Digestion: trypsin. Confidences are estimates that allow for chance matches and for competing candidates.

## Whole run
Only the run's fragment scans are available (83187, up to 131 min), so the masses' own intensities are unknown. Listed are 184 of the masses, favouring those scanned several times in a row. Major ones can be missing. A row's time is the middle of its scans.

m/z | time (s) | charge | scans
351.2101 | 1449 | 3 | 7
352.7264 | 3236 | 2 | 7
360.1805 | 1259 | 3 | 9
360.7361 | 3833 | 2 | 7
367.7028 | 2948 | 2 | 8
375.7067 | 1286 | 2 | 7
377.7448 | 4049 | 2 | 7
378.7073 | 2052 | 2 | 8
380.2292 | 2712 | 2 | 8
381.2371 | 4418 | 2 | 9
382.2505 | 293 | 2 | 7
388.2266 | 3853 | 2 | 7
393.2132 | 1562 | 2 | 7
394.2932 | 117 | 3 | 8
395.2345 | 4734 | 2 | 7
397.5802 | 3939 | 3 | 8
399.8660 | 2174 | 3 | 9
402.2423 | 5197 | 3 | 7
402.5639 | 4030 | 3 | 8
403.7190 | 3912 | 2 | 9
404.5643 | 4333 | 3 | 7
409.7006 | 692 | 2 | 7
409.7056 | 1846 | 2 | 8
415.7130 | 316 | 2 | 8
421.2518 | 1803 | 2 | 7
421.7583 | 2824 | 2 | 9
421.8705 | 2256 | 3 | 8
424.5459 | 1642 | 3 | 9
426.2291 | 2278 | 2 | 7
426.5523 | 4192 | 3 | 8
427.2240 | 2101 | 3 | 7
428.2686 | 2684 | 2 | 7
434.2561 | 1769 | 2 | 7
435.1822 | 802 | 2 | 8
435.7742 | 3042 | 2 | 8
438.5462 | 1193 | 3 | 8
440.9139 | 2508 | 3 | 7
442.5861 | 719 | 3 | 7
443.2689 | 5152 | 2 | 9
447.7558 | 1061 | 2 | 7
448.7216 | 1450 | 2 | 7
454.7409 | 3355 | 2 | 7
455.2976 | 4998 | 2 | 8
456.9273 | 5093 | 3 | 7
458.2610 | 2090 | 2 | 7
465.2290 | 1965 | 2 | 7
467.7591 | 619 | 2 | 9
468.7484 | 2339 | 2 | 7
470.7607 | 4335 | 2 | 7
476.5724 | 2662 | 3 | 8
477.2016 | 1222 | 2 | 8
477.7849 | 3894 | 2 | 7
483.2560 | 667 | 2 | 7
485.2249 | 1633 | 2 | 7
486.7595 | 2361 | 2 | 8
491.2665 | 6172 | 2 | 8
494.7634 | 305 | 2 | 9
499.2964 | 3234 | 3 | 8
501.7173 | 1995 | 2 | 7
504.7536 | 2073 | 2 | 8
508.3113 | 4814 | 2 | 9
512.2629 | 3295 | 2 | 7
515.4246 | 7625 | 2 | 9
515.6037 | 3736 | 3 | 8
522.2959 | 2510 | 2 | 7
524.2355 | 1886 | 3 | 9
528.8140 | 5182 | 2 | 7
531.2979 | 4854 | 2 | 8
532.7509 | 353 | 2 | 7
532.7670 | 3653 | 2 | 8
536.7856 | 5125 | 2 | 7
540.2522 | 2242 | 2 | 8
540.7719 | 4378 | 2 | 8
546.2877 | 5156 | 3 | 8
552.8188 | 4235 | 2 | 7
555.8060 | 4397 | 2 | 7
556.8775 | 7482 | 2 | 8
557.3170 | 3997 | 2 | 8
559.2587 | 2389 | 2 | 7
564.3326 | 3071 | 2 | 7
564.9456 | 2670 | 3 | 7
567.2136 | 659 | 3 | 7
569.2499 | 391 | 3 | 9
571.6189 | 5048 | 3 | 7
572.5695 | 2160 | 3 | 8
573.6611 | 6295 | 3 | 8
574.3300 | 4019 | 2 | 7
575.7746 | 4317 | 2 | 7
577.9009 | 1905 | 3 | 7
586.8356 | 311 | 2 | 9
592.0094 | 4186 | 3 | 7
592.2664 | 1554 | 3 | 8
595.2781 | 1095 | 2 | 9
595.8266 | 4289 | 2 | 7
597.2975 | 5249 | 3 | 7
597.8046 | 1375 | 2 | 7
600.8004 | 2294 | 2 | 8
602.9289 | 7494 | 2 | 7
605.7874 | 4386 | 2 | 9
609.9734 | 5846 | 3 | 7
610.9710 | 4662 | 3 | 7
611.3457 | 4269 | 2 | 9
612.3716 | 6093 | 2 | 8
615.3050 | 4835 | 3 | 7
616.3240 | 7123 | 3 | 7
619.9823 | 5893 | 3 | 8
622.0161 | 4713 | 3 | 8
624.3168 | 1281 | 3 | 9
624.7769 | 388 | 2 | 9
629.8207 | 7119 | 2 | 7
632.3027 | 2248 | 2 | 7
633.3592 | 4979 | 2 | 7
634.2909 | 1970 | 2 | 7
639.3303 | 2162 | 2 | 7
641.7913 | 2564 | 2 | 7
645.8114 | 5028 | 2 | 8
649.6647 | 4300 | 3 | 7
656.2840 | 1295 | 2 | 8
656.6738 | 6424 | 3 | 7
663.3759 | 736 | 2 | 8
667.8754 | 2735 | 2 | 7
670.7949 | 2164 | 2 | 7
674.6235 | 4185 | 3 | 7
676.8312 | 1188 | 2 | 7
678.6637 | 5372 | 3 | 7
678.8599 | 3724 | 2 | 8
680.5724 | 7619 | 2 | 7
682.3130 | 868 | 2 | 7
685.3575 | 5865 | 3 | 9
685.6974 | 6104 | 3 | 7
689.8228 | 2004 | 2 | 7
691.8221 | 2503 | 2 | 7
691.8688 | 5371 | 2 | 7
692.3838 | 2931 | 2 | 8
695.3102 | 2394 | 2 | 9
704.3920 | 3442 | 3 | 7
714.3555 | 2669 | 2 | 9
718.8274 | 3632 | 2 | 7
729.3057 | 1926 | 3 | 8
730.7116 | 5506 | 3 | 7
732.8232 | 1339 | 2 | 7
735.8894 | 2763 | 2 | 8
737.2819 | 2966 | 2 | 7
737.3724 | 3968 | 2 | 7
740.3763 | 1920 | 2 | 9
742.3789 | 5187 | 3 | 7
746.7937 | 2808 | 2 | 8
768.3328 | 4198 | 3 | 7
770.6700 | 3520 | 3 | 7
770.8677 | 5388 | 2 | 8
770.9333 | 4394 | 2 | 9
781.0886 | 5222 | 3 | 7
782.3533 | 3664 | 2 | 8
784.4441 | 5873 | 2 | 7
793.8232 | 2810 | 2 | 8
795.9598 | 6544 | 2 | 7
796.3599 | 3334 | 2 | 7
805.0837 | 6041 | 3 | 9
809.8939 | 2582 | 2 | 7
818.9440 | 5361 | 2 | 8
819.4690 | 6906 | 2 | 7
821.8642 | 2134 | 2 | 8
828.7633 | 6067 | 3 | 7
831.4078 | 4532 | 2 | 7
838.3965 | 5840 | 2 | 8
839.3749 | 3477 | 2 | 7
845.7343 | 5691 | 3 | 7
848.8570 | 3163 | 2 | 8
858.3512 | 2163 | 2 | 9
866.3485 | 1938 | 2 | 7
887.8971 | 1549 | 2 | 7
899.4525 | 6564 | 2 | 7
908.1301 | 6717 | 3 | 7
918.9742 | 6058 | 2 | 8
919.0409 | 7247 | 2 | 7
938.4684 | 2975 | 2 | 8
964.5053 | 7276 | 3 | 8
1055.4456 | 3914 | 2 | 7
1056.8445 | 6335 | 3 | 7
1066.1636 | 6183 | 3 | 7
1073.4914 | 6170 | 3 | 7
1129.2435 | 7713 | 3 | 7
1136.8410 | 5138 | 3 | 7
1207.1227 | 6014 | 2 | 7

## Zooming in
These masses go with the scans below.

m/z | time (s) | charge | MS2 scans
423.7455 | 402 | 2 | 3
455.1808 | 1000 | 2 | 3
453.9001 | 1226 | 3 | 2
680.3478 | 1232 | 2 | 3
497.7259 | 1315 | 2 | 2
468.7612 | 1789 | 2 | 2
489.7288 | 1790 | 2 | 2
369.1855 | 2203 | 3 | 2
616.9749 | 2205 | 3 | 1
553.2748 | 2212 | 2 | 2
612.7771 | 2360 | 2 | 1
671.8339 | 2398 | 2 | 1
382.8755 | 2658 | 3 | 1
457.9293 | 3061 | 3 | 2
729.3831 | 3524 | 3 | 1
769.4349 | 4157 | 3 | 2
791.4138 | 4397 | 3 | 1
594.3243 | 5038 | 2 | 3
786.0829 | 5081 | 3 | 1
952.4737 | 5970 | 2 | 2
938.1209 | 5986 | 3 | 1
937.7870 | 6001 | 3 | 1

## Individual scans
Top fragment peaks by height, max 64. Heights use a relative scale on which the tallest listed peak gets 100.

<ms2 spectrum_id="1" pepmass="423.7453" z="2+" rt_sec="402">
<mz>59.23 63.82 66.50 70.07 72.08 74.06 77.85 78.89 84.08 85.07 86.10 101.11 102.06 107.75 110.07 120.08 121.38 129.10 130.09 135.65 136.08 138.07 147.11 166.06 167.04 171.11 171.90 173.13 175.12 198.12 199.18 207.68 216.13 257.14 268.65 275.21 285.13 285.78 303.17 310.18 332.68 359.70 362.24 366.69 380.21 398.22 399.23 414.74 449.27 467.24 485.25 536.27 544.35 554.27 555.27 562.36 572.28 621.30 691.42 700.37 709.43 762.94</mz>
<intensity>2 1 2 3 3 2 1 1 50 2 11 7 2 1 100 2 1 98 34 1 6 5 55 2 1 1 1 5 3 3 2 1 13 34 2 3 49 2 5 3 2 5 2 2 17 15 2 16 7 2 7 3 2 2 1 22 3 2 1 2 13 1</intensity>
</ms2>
Proposed peptide: HFISSKK
Confidence in the match: very strong
Interpreted peaks: 147.11: y1, 275.21: y2, 362.24: y3, 449.27: y4, 562.36: y5, 709.43: y6, 285.13: b2, 398.22: b3, 485.25: b4, 572.28: b5, 700.37: b6, 129.10: y1-H2O, 130.09: y1-NH3, 216.13: y4-H2O²⁺, 544.35: y5-H2O, 691.42: y6-H2O, 380.21: b3-H2O, 467.24: b4-H2O, 554.27: b5-H2O, 257.14: a2, 414.74: precursor-H2O²⁺, 303.17: int. SSK, 84.08: Imm-K-NH3, 86.10: Imm-L/I, 101.11: Imm-K, 110.07: Imm-H, 120.08: Imm-F

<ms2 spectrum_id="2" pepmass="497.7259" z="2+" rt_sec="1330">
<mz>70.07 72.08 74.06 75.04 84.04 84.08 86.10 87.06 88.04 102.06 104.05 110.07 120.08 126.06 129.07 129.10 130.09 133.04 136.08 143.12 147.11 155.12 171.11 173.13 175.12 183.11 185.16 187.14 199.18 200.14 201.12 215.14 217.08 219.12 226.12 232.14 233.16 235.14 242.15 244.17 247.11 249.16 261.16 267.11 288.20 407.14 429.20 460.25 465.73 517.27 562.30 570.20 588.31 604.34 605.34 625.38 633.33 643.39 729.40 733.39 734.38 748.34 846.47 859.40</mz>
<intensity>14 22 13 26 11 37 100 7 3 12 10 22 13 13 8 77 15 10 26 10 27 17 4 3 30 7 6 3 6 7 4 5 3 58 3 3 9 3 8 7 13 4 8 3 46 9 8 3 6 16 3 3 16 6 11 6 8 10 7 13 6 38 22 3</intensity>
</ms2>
Proposed peptide: M[Oxidation]VC[Carbamidomethyl]AGGDIR
Confidence in the match: very strong
Interpreted peaks: 175.12: y1, 288.20: y2, 460.25: y4, 517.27: y5, 588.31: y6, 748.34: y7, 247.11: b2, 407.14: b3, 183.11: b2-CH4SO, 219.12: a2, 465.73: precursor-CH4SO²⁺, 72.08: Imm-V, 86.10: Imm-L/I, 88.04: Imm-D, 104.05: Imm-M, 133.04: Imm-C(cam)

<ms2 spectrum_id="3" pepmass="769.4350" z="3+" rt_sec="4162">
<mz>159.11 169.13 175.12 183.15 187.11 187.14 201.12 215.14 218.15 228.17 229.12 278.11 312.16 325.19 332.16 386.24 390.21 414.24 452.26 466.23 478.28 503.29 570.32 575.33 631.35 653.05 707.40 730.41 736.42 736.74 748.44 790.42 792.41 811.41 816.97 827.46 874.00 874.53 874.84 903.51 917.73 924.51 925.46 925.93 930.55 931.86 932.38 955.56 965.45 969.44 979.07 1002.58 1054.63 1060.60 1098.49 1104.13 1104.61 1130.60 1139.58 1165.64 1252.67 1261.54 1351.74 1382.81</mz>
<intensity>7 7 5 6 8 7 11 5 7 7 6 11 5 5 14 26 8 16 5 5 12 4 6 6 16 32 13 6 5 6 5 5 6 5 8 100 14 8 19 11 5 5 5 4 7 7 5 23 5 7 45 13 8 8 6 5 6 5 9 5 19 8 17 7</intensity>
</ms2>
Proposed peptide: VSYPINHITNIVKPVSSAPAAK
Confidence in the match: very strong
Interpreted peaks: 218.15: y2, 386.24: y4, 631.35: y7, 730.41: y8, 827.46: y9, 414.24: y9²⁺, 955.56: y10, 478.28: y10²⁺, 1054.63: y11, 1382.81: y14, 748.44: y15²⁺, 816.97: y16²⁺, 874.00: y17²⁺, 930.55: y18²⁺, 979.07: y19²⁺, 653.05: y19³⁺, 1060.60: y20²⁺, 707.40: y20³⁺, 1104.13: y21²⁺, 187.11: b2, 811.41: b7, 924.51: b8, 1139.58: b10, 1252.67: b11, 1351.74: b12, 201.12: y2-NH3, 332.16: b3-H2O, 159.11: a2, 187.14: int. IT-CO, 215.14: int. IT, 228.17: int. VK, 325.19: int. PIN, 575.33: int. PINHI

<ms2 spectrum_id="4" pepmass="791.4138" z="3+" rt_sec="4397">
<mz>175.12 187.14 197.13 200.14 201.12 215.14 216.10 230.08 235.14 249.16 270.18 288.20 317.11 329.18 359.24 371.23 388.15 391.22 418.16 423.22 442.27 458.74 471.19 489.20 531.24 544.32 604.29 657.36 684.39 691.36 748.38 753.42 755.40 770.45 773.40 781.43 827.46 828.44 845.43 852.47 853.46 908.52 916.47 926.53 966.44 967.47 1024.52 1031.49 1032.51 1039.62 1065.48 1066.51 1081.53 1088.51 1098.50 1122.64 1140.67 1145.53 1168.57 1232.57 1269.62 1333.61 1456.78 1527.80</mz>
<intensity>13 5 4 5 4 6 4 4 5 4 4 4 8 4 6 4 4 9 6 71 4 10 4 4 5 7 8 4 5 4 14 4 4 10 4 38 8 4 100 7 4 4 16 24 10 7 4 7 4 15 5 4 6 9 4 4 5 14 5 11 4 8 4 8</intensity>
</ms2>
Proposed peptide: AKEINTIGVLTSGGDAPGM[Oxidation]NAAIR
Confidence in the match: very strong
Interpreted peaks: 175.12: y1, 288.20: y2, 359.24: y3, 544.32: y5, 691.36: y6, 748.38: y7, 845.43: y8, 423.22: y8²⁺, 916.47: y9, 458.74: y9²⁺, 1031.49: y10, 1088.51: y11, 1145.53: y12, 1232.57: y13, 1333.61: y14, 773.40: y16²⁺, 200.14: b2, 329.18: b3, 442.27: b4, 657.36: b6, 770.45: b7, 827.46: b8, 926.53: b9, 1039.62: b10, 1140.67: b11, 1456.78: b15, 1527.80: b16, 781.43: y8-CH4SO, 391.22: y8-CH4SO²⁺, 852.47: y9-CH4SO, 1024.52: y11-CH4SO, 1081.53: y12-CH4SO, 1168.57: y13-CH4SO, 1269.62: y14-CH4SO, 753.42: b7-NH3, 908.52: b9-H2O, 755.40: b16-H2O²⁺, 187.14: int. TI-CO, 197.13: int. TI-H2O, 215.14: int. TI, 216.10: int. NT, 230.08: int. GGD, 270.18: int. IGV, 317.11: int. SGGD, 371.23: int. KEI

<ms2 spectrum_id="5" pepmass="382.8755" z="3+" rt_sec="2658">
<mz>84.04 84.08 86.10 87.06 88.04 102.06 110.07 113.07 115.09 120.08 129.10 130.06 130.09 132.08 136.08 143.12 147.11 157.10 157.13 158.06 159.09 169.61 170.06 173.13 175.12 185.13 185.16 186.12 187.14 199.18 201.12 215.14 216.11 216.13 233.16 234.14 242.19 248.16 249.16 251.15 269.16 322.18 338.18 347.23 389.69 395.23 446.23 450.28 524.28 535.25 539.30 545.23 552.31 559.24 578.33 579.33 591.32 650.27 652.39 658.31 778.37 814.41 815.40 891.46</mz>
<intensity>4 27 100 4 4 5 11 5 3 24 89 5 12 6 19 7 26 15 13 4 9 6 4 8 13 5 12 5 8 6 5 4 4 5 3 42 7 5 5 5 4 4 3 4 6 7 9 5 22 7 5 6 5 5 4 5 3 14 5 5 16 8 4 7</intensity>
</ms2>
Proposed peptide: VGVIKDWDSK
Confidence in the match: very strong
Interpreted peaks: 147.11: y1, 234.14: y2, 535.25: y4, 650.27: y5, 778.37: y6, 389.69: y6²⁺, 891.46: y7, 446.23: y7²⁺, 524.28: y9²⁺, 157.10: b2, 130.09: y1-NH3, 216.13: y2-H2O, 129.10: a2, 242.19: int. IK, 545.23: int. KDWD, 84.08: Imm-K-NH3, 86.10: Imm-L/I, 88.04: Imm-D, 159.09: Imm-W

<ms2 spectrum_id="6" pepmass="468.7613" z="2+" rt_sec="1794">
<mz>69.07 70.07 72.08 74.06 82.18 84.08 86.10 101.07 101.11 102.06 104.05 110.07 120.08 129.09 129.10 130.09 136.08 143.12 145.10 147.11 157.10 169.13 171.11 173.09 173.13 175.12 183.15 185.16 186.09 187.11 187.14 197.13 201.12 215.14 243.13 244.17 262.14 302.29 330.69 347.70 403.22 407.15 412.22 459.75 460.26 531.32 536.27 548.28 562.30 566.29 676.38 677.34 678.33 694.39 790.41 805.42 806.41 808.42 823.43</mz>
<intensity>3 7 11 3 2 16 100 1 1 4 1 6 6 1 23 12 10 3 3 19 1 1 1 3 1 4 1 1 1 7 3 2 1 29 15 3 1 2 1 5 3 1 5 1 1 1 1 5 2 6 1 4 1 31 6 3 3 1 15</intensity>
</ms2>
Proposed peptide: IEYRLDK
Confidence in the match: strong
Interpreted peaks: 147.11: y1, 262.14: y2, 531.32: y4, 694.39: y5, 347.70: y5²⁺, 823.43: y6, 412.22: y6²⁺, 243.13: b2, 562.30: b4, 790.41: b6, 129.10: y1-H2O, 130.09: y1-NH3, 676.38: y5-H2O, 805.42: y6-H2O, 806.41: y6-NH3, 403.22: y6-H2O²⁺, 215.14: a2, 459.75: precursor-H2O²⁺, 548.28: int. YRLD, 84.08: Imm-K-NH3, 86.10: Imm-L/I, 101.11: Imm-K, 102.06: Imm-E, 136.08: Imm-Y

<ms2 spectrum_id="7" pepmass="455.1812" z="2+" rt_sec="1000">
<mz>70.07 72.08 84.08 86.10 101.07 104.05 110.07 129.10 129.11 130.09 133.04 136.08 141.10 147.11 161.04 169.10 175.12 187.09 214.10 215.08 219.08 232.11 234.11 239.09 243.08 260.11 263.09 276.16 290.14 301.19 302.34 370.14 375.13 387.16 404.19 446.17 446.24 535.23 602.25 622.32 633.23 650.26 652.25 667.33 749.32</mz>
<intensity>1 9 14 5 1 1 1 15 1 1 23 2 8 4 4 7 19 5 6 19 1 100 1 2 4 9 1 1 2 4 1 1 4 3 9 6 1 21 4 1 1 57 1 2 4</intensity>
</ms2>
Proposed peptide: C[Carbamidomethyl]VDMNDR
Confidence in the match: very strong
Interpreted peaks: 175.12: y1, 290.14: y2, 404.19: y3, 535.23: y4, 650.26: y5, 749.32: y6, 260.11: b2, 375.13: b3, 387.16: y3-NH3, 633.23: y5-NH3, 133.04: a1, 232.11: a2, 446.17: precursor-H2O²⁺, 72.08: Imm-V, 104.05: Imm-M, 129.11: Imm-R

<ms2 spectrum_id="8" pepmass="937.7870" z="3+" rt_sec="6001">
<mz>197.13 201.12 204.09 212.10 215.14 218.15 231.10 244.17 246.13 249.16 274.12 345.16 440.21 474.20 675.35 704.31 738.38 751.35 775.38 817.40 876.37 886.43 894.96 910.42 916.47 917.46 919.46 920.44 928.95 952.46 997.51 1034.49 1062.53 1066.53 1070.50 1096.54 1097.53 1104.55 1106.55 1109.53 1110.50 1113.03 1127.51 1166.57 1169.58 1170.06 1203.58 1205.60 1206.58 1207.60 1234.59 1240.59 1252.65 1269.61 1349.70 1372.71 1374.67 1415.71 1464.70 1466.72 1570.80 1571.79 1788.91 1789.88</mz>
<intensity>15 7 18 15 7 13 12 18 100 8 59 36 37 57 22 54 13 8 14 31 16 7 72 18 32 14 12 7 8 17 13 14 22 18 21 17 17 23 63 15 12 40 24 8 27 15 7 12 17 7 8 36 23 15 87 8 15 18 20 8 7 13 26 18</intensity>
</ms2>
Proposed peptide: C[Carbamidomethyl]IAEIGTYDPNLDPSVYKIDEEAAK
Confidence in the match: very strong
Interpreted peaks: 218.15: y2, 775.38: y7, 1066.53: y9, 1252.65: y11, 1349.70: y12, 675.35: y12²⁺, 1464.70: y13, 1788.91: y16, 894.96: y16²⁺, 952.46: y17²⁺, 1113.03: y20²⁺, 1169.58: y21²⁺, 1269.61: y23²⁺, 274.12: b2, 345.16: b3, 474.20: b4, 201.12: y2-NH3, 886.43: y16-NH3²⁺, 246.13: a2, 212.10: int. PN, 440.21: int. DPNL

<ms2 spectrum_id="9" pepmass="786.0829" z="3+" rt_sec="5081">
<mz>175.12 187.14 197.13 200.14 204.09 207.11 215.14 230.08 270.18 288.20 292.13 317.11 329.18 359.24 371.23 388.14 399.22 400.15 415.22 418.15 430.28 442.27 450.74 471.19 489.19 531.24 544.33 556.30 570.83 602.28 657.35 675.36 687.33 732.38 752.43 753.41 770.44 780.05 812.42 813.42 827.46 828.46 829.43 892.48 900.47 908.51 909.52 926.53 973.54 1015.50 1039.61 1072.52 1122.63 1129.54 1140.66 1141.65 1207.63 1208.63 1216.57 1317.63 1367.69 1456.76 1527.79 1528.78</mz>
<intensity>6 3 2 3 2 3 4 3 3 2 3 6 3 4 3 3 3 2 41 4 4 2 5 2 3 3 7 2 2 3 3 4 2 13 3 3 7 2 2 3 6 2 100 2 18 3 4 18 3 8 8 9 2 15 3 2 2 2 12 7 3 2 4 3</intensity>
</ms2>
Relative to scan 4, this peptide measures about 15.99 Da lighter. Recurring here: that scan's b10, b11, b15, b16, y1, y2, y3 and y5. Shifted by that mass, divided by the ion's charge: that scan's y6 to 675.36, y7 to 732.38, y8 to 829.43, y8²⁺ to 415.22, y9 to 900.47.
Proposed peptide: AKEINTIGVLTSGGDAPGMNAAIR
Confidence in the match: very strong
Interpreted peaks: 175.12: y1, 288.20: y2, 359.24: y3, 430.28: y4, 544.33: y5, 675.36: y6, 732.38: y7, 829.43: y8, 415.22: y8²⁺, 900.47: y9, 450.74: y9²⁺, 1015.50: y10, 1072.52: y11, 1129.54: y12, 1216.57: y13, 1317.63: y14, 200.14: b2, 329.18: b3, 442.27: b4, 556.30: b5, 657.35: b6, 770.44: b7, 827.46: b8, 926.53: b9, 1039.61: b10, 1140.66: b11, 570.83: b11²⁺, 1456.76: b15, 1527.79: b16, 752.43: b7-H2O, 753.41: b7-NH3, 908.51: b9-H2O, 187.14: int. TI-CO, 197.13: int. TI-H2O, 215.14: int. TI, 230.08: int. GGD, 270.18: int. IGV, 317.11: int. SGGD, 371.23: int. KEI

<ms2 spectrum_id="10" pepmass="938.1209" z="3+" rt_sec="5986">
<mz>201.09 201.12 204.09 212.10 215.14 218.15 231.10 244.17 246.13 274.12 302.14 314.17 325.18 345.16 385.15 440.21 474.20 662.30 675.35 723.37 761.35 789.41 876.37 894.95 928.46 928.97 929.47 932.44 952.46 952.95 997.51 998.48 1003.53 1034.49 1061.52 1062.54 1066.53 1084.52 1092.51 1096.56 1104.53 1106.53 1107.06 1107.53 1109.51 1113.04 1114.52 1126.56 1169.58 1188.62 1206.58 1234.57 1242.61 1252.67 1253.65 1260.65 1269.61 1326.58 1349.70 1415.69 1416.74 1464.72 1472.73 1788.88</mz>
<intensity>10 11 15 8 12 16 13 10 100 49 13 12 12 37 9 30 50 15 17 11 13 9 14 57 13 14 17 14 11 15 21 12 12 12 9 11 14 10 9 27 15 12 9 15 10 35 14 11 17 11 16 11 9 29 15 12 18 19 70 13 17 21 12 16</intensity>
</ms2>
Proposed peptide: C[Carbamidomethyl]IAEIGTYDPNLDPSVYKIDEEAAK selected as M+1
Confidence in the match: very strong
Interpreted peaks: 218.15: y2, 662.30: y6, 1066.53: y9, 1349.70: y12, 675.35: y12²⁺, 1464.72: y13, 789.41: y14²⁺, 1788.88: y16, 894.95: y16²⁺, 952.46: y17²⁺, 1084.52: y19²⁺, 1113.04: y20²⁺, 1169.58: y21²⁺, 1269.61: y23²⁺, 274.12: b2, 345.16: b3, 474.20: b4, 201.12: y2-NH3, 1104.53: y20-NH3²⁺, 246.13: a2, 201.09: int. AE, 212.10: int. PN, 314.17: int. IAE, 325.18: int. PNL, 440.21: int. DPNL

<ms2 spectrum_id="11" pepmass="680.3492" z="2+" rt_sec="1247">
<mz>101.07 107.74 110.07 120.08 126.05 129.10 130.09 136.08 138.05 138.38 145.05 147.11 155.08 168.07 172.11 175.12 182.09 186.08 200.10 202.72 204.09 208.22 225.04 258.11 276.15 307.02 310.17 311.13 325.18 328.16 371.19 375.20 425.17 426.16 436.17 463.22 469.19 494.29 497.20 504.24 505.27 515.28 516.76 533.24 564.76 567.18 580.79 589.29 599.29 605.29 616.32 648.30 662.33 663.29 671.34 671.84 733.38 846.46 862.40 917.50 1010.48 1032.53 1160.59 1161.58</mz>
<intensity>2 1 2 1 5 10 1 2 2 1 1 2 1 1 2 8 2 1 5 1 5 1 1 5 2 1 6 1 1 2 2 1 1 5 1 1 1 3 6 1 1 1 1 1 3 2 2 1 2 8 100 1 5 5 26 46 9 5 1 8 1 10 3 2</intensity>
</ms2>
Proposed peptide: QAQDAIKTEAER
Confidence in the match: very strong
Interpreted peaks: 175.12: y1, 375.20: y3, 504.24: y4, 605.29: y5, 733.38: y6, 846.46: y7, 917.50: y8, 1032.53: y9, 516.76: y9²⁺, 1160.59: y10, 580.79: y10²⁺, 616.32: y11²⁺, 200.10: b2, 328.16: b3, 182.09: b2-H2O, 311.13: b3-NH3, 425.17: b4-H2O, 426.16: b4-NH3, 497.20: b5-NH3, 101.07: a1, 172.11: a2, 671.34: precursor-H2O²⁺, 671.84: precursor-NH3²⁺

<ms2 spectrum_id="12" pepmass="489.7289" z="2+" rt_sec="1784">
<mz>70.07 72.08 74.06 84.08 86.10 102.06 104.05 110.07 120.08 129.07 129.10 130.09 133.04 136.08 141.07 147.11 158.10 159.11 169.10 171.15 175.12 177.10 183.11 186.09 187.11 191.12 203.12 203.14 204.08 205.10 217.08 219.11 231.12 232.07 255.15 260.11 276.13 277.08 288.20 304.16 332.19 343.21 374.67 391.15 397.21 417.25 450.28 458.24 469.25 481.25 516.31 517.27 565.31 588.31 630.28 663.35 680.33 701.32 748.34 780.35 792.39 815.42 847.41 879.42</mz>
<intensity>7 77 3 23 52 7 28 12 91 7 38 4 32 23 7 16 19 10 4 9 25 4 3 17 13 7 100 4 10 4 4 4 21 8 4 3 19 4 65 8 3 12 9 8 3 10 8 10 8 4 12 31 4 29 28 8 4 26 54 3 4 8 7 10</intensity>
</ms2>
Compared with scan 2, this peptide measures about 15.99 Da lighter. Shared peaks include that scan's y1, y2, y5, y6 and y7. Moved by the same mass: that scan's b2 to 231.12, b3 to 391.15.
Proposed peptide: MVC[Carbamidomethyl]AGGDIR
Confidence in the match: very strong
Interpreted peaks: 175.12: y1, 288.20: y2, 517.27: y5, 588.31: y6, 748.34: y7, 374.67: y7²⁺, 847.41: y8, 231.12: b2, 391.15: b3, 203.12: a2, 129.07: int. AG, 186.09: int. AGG, 204.08: int. C[Carbamidomethyl]A-CO, 232.07: int. C[Carbamidomethyl]A, 260.11: int. VC[Carbamidomethyl], 72.08: Imm-V, 86.10: Imm-L/I, 104.05: Imm-M, 133.04: Imm-C(cam)

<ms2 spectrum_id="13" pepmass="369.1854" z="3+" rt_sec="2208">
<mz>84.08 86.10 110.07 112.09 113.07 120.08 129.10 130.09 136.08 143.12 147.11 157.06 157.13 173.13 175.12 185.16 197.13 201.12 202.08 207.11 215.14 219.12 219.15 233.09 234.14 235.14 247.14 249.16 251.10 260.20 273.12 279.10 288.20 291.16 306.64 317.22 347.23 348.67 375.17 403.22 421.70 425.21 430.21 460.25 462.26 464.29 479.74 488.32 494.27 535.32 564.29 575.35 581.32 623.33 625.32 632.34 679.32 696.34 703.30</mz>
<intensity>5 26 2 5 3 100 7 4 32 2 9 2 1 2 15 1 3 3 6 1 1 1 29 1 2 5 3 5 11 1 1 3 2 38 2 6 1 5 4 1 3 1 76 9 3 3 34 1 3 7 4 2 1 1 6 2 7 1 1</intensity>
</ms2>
Proposed peptide: FVYDSYRR
Confidence in the match: very strong
Interpreted peaks: 175.12: y1, 581.32: y4, 291.16: y4²⁺, 696.34: y5, 348.67: y5²⁺, 430.21: y6²⁺, 479.74: y7²⁺, 247.14: b2, 564.29: y4-NH3, 679.32: y5-NH3, 421.70: y6-NH3²⁺, 219.15: a2, 233.09: int. SY-H2O, 251.10: int. SY, 279.10: int. YD, 112.09: Imm-R-NH3, 120.08: Imm-F, 136.08: Imm-Y

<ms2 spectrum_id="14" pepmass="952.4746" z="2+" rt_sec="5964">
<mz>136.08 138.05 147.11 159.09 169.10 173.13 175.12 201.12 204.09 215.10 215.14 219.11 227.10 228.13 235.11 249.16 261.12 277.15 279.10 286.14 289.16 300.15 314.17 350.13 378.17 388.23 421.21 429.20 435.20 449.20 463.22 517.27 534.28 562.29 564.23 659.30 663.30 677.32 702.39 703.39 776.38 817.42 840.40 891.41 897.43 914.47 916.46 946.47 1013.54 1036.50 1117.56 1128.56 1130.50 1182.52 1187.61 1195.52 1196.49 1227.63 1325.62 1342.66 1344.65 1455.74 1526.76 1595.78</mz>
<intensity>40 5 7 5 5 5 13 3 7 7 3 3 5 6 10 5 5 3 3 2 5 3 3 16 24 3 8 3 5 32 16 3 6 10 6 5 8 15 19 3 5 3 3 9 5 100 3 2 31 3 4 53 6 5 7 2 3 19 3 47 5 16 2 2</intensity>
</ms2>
Proposed peptide: VDYAIDVDVPDSNIVNR
Confidence in the match: very strong
Interpreted peaks: 175.12: y1, 289.16: y2, 388.23: y3, 702.39: y6, 817.42: y7, 914.47: y8, 1013.54: y9, 1128.56: y10, 1227.63: y11, 1342.66: y12, 1455.74: y13, 215.10: b2, 378.17: b3, 449.20: b4, 562.29: b5, 677.32: b6, 776.38: b7, 891.41: b8, 1325.62: y12-NH3, 659.30: b6-H2O, 421.21: a4, 228.13: int. NI, 235.11: int. YA, 279.10: int. DY, 300.15: int. AID, 314.17: int. VDV, 350.13: int. DYA, 429.20: int. DVDV, 463.22: int. DYAI, 136.08: Imm-Y

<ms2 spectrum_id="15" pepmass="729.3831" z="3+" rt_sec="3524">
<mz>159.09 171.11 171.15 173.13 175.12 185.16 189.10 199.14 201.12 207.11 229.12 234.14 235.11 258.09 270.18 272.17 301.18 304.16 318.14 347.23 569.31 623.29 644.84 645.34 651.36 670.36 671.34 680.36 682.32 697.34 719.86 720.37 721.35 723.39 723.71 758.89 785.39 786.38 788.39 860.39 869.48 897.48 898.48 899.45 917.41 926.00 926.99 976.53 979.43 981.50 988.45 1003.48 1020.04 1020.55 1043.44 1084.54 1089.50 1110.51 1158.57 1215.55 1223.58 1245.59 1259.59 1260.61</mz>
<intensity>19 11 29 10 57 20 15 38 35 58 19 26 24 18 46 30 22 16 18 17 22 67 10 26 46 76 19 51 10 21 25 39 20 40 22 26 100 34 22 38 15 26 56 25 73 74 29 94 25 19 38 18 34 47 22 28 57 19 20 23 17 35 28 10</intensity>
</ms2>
Proposed peptide: FSTGGSKRPAIWIDTGIHSR
Confidence in the match: strong
Interpreted peaks: 175.12: y1, 569.31: y5, 670.36: y6, 785.39: y7, 898.48: y8, 1084.54: y9, 897.48: y16²⁺, 926.00: y17²⁺, 976.53: y18²⁺, 651.36: y18³⁺, 1020.04: y19²⁺, 680.36: y19³⁺, 235.11: b2, 644.84: b12²⁺, 758.89: b14²⁺, 318.14: b3-H2O, 207.11: a2, 723.39: precursor-H2O³⁺, 723.71: precursor-NH3³⁺, 159.09: Imm-W

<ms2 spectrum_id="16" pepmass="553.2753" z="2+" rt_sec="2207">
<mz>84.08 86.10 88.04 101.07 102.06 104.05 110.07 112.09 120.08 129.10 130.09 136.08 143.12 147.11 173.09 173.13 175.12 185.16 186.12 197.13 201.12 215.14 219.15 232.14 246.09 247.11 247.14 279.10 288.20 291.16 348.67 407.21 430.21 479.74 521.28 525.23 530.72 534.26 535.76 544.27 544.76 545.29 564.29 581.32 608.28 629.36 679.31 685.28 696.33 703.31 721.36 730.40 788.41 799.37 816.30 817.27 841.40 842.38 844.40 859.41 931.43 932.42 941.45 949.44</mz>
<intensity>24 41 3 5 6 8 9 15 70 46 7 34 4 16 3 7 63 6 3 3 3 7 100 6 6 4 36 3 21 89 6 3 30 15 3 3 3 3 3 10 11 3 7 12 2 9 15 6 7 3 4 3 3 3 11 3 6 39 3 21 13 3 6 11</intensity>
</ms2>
The same neutral mass as scan 13, in a different charge state and at about the same time. The peaks in common include scan 13's b2, y1, y4, y4²⁺, y5²⁺, y6²⁺ and y7²⁺.
Proposed peptide: FVYDSYRR
Confidence in the match: very strong
Interpreted peaks: 175.12: y1, 581.32: y4, 291.16: y4²⁺, 348.67: y5²⁺, 859.41: y6, 430.21: y6²⁺, 479.74: y7²⁺, 247.14: b2, 525.23: b4, 931.43: b7, 564.29: y4-NH3, 679.31: y5-NH3, 841.40: y6-H2O, 842.38: y6-NH3, 941.45: y7-NH3, 219.15: a2, 544.27: precursor-H2O²⁺, 544.76: precursor-NH3²⁺, 279.10: int. YD, 407.21: int. SYR, 88.04: Imm-D, 112.09: Imm-R-NH3, 120.08: Imm-F, 136.08: Imm-Y

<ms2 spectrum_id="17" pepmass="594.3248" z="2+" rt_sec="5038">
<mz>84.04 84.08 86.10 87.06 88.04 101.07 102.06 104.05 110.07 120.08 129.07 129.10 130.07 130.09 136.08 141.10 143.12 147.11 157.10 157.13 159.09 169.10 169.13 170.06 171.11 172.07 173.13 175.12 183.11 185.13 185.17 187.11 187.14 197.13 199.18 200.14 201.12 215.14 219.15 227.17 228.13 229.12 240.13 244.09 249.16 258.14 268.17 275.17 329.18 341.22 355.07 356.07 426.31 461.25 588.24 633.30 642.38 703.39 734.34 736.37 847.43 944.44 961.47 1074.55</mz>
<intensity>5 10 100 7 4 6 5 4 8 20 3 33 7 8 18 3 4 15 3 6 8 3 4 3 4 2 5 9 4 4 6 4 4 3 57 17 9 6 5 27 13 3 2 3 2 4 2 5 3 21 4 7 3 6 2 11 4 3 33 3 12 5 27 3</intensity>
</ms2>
Proposed peptide: LLNITGDWQK
Confidence in the match: very strong
Interpreted peaks: 147.11: y1, 275.17: y2, 461.25: y3, 633.30: y5, 734.34: y6, 847.43: y7, 961.47: y8, 1074.55: y9, 227.17: b2, 341.22: b3, 129.10: y1-H2O, 130.09: y1-NH3, 258.14: y2-NH3, 199.18: a2, 187.14: int. IT-CO, 197.13: int. IT-H2O, 200.14: int. LN-CO, 215.14: int. IT, 228.13: int. LN, 329.18: int. NIT, 84.04: Imm-Q-NH3, 84.08: Imm-K-NH3, 86.10: Imm-L/I, 87.06: Imm-N, 88.04: Imm-D, 101.07: Imm-Q, 159.09: Imm-W

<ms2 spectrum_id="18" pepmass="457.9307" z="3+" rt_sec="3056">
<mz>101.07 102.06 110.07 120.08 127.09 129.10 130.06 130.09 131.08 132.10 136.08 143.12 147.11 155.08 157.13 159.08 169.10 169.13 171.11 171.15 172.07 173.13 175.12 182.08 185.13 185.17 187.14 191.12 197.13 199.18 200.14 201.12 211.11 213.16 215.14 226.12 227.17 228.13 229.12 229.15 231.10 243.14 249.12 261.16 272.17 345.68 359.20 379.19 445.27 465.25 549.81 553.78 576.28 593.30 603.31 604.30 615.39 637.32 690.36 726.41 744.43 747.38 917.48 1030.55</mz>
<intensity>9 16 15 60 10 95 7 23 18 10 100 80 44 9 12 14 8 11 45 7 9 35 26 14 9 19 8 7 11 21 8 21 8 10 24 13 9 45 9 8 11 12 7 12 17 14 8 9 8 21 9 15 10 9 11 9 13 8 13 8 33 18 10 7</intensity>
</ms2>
Proposed peptide: VNKLGIGPQGFGGK
Confidence in the match: very strong
Interpreted peaks: 147.11: y1, 261.16: y3, 131.08: y3²⁺, 465.25: y5, 593.30: y6, 690.36: y7, 345.68: y7²⁺, 747.38: y8, 917.48: y10, 1030.55: y11, 129.10: y1-H2O, 130.09: y1-NH3, 576.28: y6-NH3, 445.27: b9-H2O²⁺, 228.13: int. GIG, 101.07: Imm-Q, 120.08: Imm-F

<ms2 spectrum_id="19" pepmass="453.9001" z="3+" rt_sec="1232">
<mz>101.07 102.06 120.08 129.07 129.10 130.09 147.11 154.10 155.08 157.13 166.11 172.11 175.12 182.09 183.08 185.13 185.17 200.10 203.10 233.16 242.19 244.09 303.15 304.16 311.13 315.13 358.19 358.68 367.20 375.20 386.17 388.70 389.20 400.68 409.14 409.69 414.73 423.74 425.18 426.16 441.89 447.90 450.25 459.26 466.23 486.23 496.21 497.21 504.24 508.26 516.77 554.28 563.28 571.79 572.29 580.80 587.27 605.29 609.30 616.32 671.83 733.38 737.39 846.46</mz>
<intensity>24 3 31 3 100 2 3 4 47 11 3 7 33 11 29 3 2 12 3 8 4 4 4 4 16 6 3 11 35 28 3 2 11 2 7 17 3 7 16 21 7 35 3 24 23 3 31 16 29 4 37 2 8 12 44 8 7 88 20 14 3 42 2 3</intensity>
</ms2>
The same neutral mass as scan 11, at another charge and at about the same time. Shared peaks include that scan's y1, y3, y4, y5, y6, y9²⁺, y10²⁺ and y11²⁺.
Proposed peptide: QAQDAIKTEAER
Confidence in the match: very strong
Interpreted peaks: 175.12: y1, 304.16: y2, 375.20: y3, 504.24: y4, 605.29: y5, 303.15: y5²⁺, 733.38: y6, 367.20: y6²⁺, 423.74: y7²⁺, 459.26: y8²⁺, 516.77: y9²⁺, 580.80: y10²⁺, 616.32: y11²⁺, 200.10: b2, 486.23: y4-H2O, 587.27: y5-H2O, 358.19: y6-H2O²⁺, 358.68: y6-NH3²⁺, 414.73: y7-H2O²⁺, 450.25: y8-H2O²⁺, 508.26: y9-NH3²⁺, 571.79: y10-H2O²⁺, 572.29: y10-NH3²⁺, 182.09: b2-H2O, 183.08: b2-NH3, 311.13: b3-NH3, 425.18: b4-H2O, 426.16: b4-NH3, 496.21: b5-H2O, 609.30: b6-H2O, 737.39: b7-H2O, 101.07: a1, 172.11: a2, 447.90: precursor-H2O³⁺, 157.13: int. AI-CO, 185.13: int. AI, 242.19: int. IK, 244.09: int. QD, 315.13: int. AQD, 386.17: int. AQDA, 102.06: Imm-E

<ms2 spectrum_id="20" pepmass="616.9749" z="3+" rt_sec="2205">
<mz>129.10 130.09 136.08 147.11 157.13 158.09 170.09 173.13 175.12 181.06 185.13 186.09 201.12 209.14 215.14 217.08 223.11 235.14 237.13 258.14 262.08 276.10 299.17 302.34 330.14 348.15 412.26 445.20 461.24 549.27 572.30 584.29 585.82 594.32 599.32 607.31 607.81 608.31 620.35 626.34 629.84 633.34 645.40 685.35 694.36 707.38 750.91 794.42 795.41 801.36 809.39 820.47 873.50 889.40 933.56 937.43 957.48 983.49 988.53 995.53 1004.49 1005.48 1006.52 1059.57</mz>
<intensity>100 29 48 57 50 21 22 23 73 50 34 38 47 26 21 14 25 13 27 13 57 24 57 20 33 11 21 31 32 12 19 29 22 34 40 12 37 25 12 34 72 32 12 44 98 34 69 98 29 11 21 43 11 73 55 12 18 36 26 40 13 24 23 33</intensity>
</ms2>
Proposed peptide: NM[Oxidation]SIEAQADEVDKVKR
Confidence in the match: very strong
Interpreted peaks: 175.12: y1, 645.40: y5, 873.50: y7, 988.53: y8, 1059.57: y9, 594.32: y10²⁺, 629.84: y11²⁺, 694.36: y12²⁺, 750.91: y13²⁺, 794.42: y14²⁺, 262.08: b2, 158.09: y1-NH3, 585.82: y10-NH3²⁺, 685.35: y12-H2O²⁺

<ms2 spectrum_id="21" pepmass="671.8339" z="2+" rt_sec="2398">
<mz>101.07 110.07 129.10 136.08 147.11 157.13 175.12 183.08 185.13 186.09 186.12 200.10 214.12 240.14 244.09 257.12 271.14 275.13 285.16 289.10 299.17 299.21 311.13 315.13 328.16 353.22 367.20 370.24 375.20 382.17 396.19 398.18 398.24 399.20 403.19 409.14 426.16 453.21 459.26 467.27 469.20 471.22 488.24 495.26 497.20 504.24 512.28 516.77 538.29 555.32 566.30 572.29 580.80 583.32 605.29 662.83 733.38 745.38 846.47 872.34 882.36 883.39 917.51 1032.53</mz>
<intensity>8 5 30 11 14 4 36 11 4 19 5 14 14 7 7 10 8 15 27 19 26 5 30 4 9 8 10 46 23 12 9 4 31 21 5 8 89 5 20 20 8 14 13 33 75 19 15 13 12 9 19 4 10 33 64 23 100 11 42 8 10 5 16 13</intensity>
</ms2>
Against scan 19, the neutral mass is about 17.03 Da lighter. Shared peaks include scan 19's y3, y4, y5, y6, y6²⁺, y8²⁺, y9²⁺ and y10²⁺. Shifted by that mass: that scan's b2 to 183.08.
Proposed peptide: [Gln->pyro-Glu]-QAQDAIKTEAER
Confidence in the match: very strong
Interpreted peaks: 175.12: y1, 375.20: y3, 504.24: y4, 605.29: y5, 733.38: y6, 367.20: y6²⁺, 846.47: y7, 917.51: y8, 459.26: y8²⁺, 1032.53: y9, 516.77: y9²⁺, 580.80: y10²⁺, 183.08: b2, 311.13: b3, 426.16: b4, 497.20: b5, 572.29: y10-NH3²⁺, 409.14: b4-NH3, 662.83: precursor-H2O²⁺, 157.13: int. AI-CO, 185.13: int. AI, 200.10: int. AQ, 244.09: int. QD, 315.13: int. AQD, 101.07: Imm-Q

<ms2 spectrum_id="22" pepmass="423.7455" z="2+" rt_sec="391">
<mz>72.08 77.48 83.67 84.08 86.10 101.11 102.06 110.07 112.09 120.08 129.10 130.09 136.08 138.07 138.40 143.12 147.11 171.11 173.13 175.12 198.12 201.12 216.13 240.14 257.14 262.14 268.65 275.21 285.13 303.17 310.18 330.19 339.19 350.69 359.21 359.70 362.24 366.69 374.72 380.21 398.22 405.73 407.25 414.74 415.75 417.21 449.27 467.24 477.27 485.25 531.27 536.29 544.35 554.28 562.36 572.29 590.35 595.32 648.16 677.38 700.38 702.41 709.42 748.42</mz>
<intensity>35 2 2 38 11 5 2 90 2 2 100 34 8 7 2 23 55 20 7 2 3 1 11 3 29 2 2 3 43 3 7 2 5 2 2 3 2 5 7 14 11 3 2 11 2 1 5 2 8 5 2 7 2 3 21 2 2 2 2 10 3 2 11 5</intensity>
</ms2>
The same precursor as scan 1 and at about the same time. The peaks in common include that scan's b5, b6, y1, y2, y3, y4, y5 and y6.
Proposed peptide: HFISSKK
Confidence in the match: very strong
Interpreted peaks: 147.11: y1, 275.21: y2, 362.24: y3, 449.27: y4, 562.36: y5, 709.42: y6, 285.13: b2, 398.22: b3, 485.25: b4, 572.29: b5, 700.38: b6, 350.69: b6²⁺, 129.10: y1-H2O, 130.09: y1-NH3, 216.13: y4-H2O²⁺, 544.35: y5-H2O, 380.21: b3-H2O, 467.24: b4-H2O, 554.28: b5-H2O, 257.14: a2, 414.74: precursor-H2O²⁺, 173.13: int. IS-CO, 201.12: int. IS, 303.17: int. SSK, 84.08: Imm-K-NH3, 86.10: Imm-L/I, 101.11: Imm-K, 110.07: Imm-H, 120.08: Imm-F

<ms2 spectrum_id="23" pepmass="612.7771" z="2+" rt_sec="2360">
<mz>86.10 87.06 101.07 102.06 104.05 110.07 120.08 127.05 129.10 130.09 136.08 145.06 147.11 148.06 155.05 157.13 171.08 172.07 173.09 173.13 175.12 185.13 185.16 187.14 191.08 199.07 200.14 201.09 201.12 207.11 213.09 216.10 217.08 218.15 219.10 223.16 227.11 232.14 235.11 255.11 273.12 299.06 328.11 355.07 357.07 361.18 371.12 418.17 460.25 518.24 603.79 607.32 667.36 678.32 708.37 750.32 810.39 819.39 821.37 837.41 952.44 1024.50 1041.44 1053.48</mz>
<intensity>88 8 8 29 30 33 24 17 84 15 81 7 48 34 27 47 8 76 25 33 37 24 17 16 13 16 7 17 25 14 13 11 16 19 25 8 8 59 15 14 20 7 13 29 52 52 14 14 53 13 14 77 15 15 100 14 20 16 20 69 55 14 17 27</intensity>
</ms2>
Proposed peptide: GNTDETFVEGR
Confidence in the match: very strong
Interpreted peaks: 175.12: y1, 232.14: y2, 361.18: y3, 460.25: y4, 607.32: y5, 708.37: y6, 837.41: y7, 952.44: y8, 1053.48: y9, 172.07: b2, 273.12: b3, 819.39: y7-H2O, 518.24: y9-H2O²⁺, 155.05: b2-NH3, 255.11: b3-H2O, 371.12: b4-NH3, 87.06: Imm-N, 102.06: Imm-E, 120.08: Imm-F

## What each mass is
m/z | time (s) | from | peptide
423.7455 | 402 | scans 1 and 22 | HFISSKK
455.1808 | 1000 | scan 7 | C[Carbamidomethyl]VDMNDR
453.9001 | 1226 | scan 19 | QAQDAIKTEAER
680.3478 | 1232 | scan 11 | QAQDAIKTEAER
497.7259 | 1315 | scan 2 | M[Oxidation]VC[Carbamidomethyl]AGGDIR
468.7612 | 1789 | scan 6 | IEYRLDK
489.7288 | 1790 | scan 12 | MVC[Carbamidomethyl]AGGDIR
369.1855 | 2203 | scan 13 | FVYDSYRR
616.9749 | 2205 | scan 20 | NM[Oxidation]SIEAQADEVDKVKR
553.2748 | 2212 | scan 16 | FVYDSYRR
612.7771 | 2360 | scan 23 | GNTDETFVEGR
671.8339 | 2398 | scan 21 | [Gln->pyro-Glu]-QAQDAIKTEAER
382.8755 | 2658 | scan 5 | VGVIKDWDSK
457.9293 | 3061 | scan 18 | VNKLGIGPQGFGGK
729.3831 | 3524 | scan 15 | FSTGGSKRPAIWIDTGIHSR
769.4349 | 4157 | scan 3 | VSYPINHITNIVKPVSSAPAAK
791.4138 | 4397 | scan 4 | AKEINTIGVLTSGGDAPGM[Oxidation]NAAIR
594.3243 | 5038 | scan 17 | LLNITGDWQK
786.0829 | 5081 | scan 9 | AKEINTIGVLTSGGDAPGMNAAIR
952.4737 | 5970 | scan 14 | VDYAIDVDVPDSNIVNR
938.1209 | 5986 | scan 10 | C[Carbamidomethyl]IAEIGTYDPNLDPSVYKIDEEAAK selected as M+1
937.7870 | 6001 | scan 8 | C[Carbamidomethyl]IAEIGTYDPNLDPSVYKIDEEAAK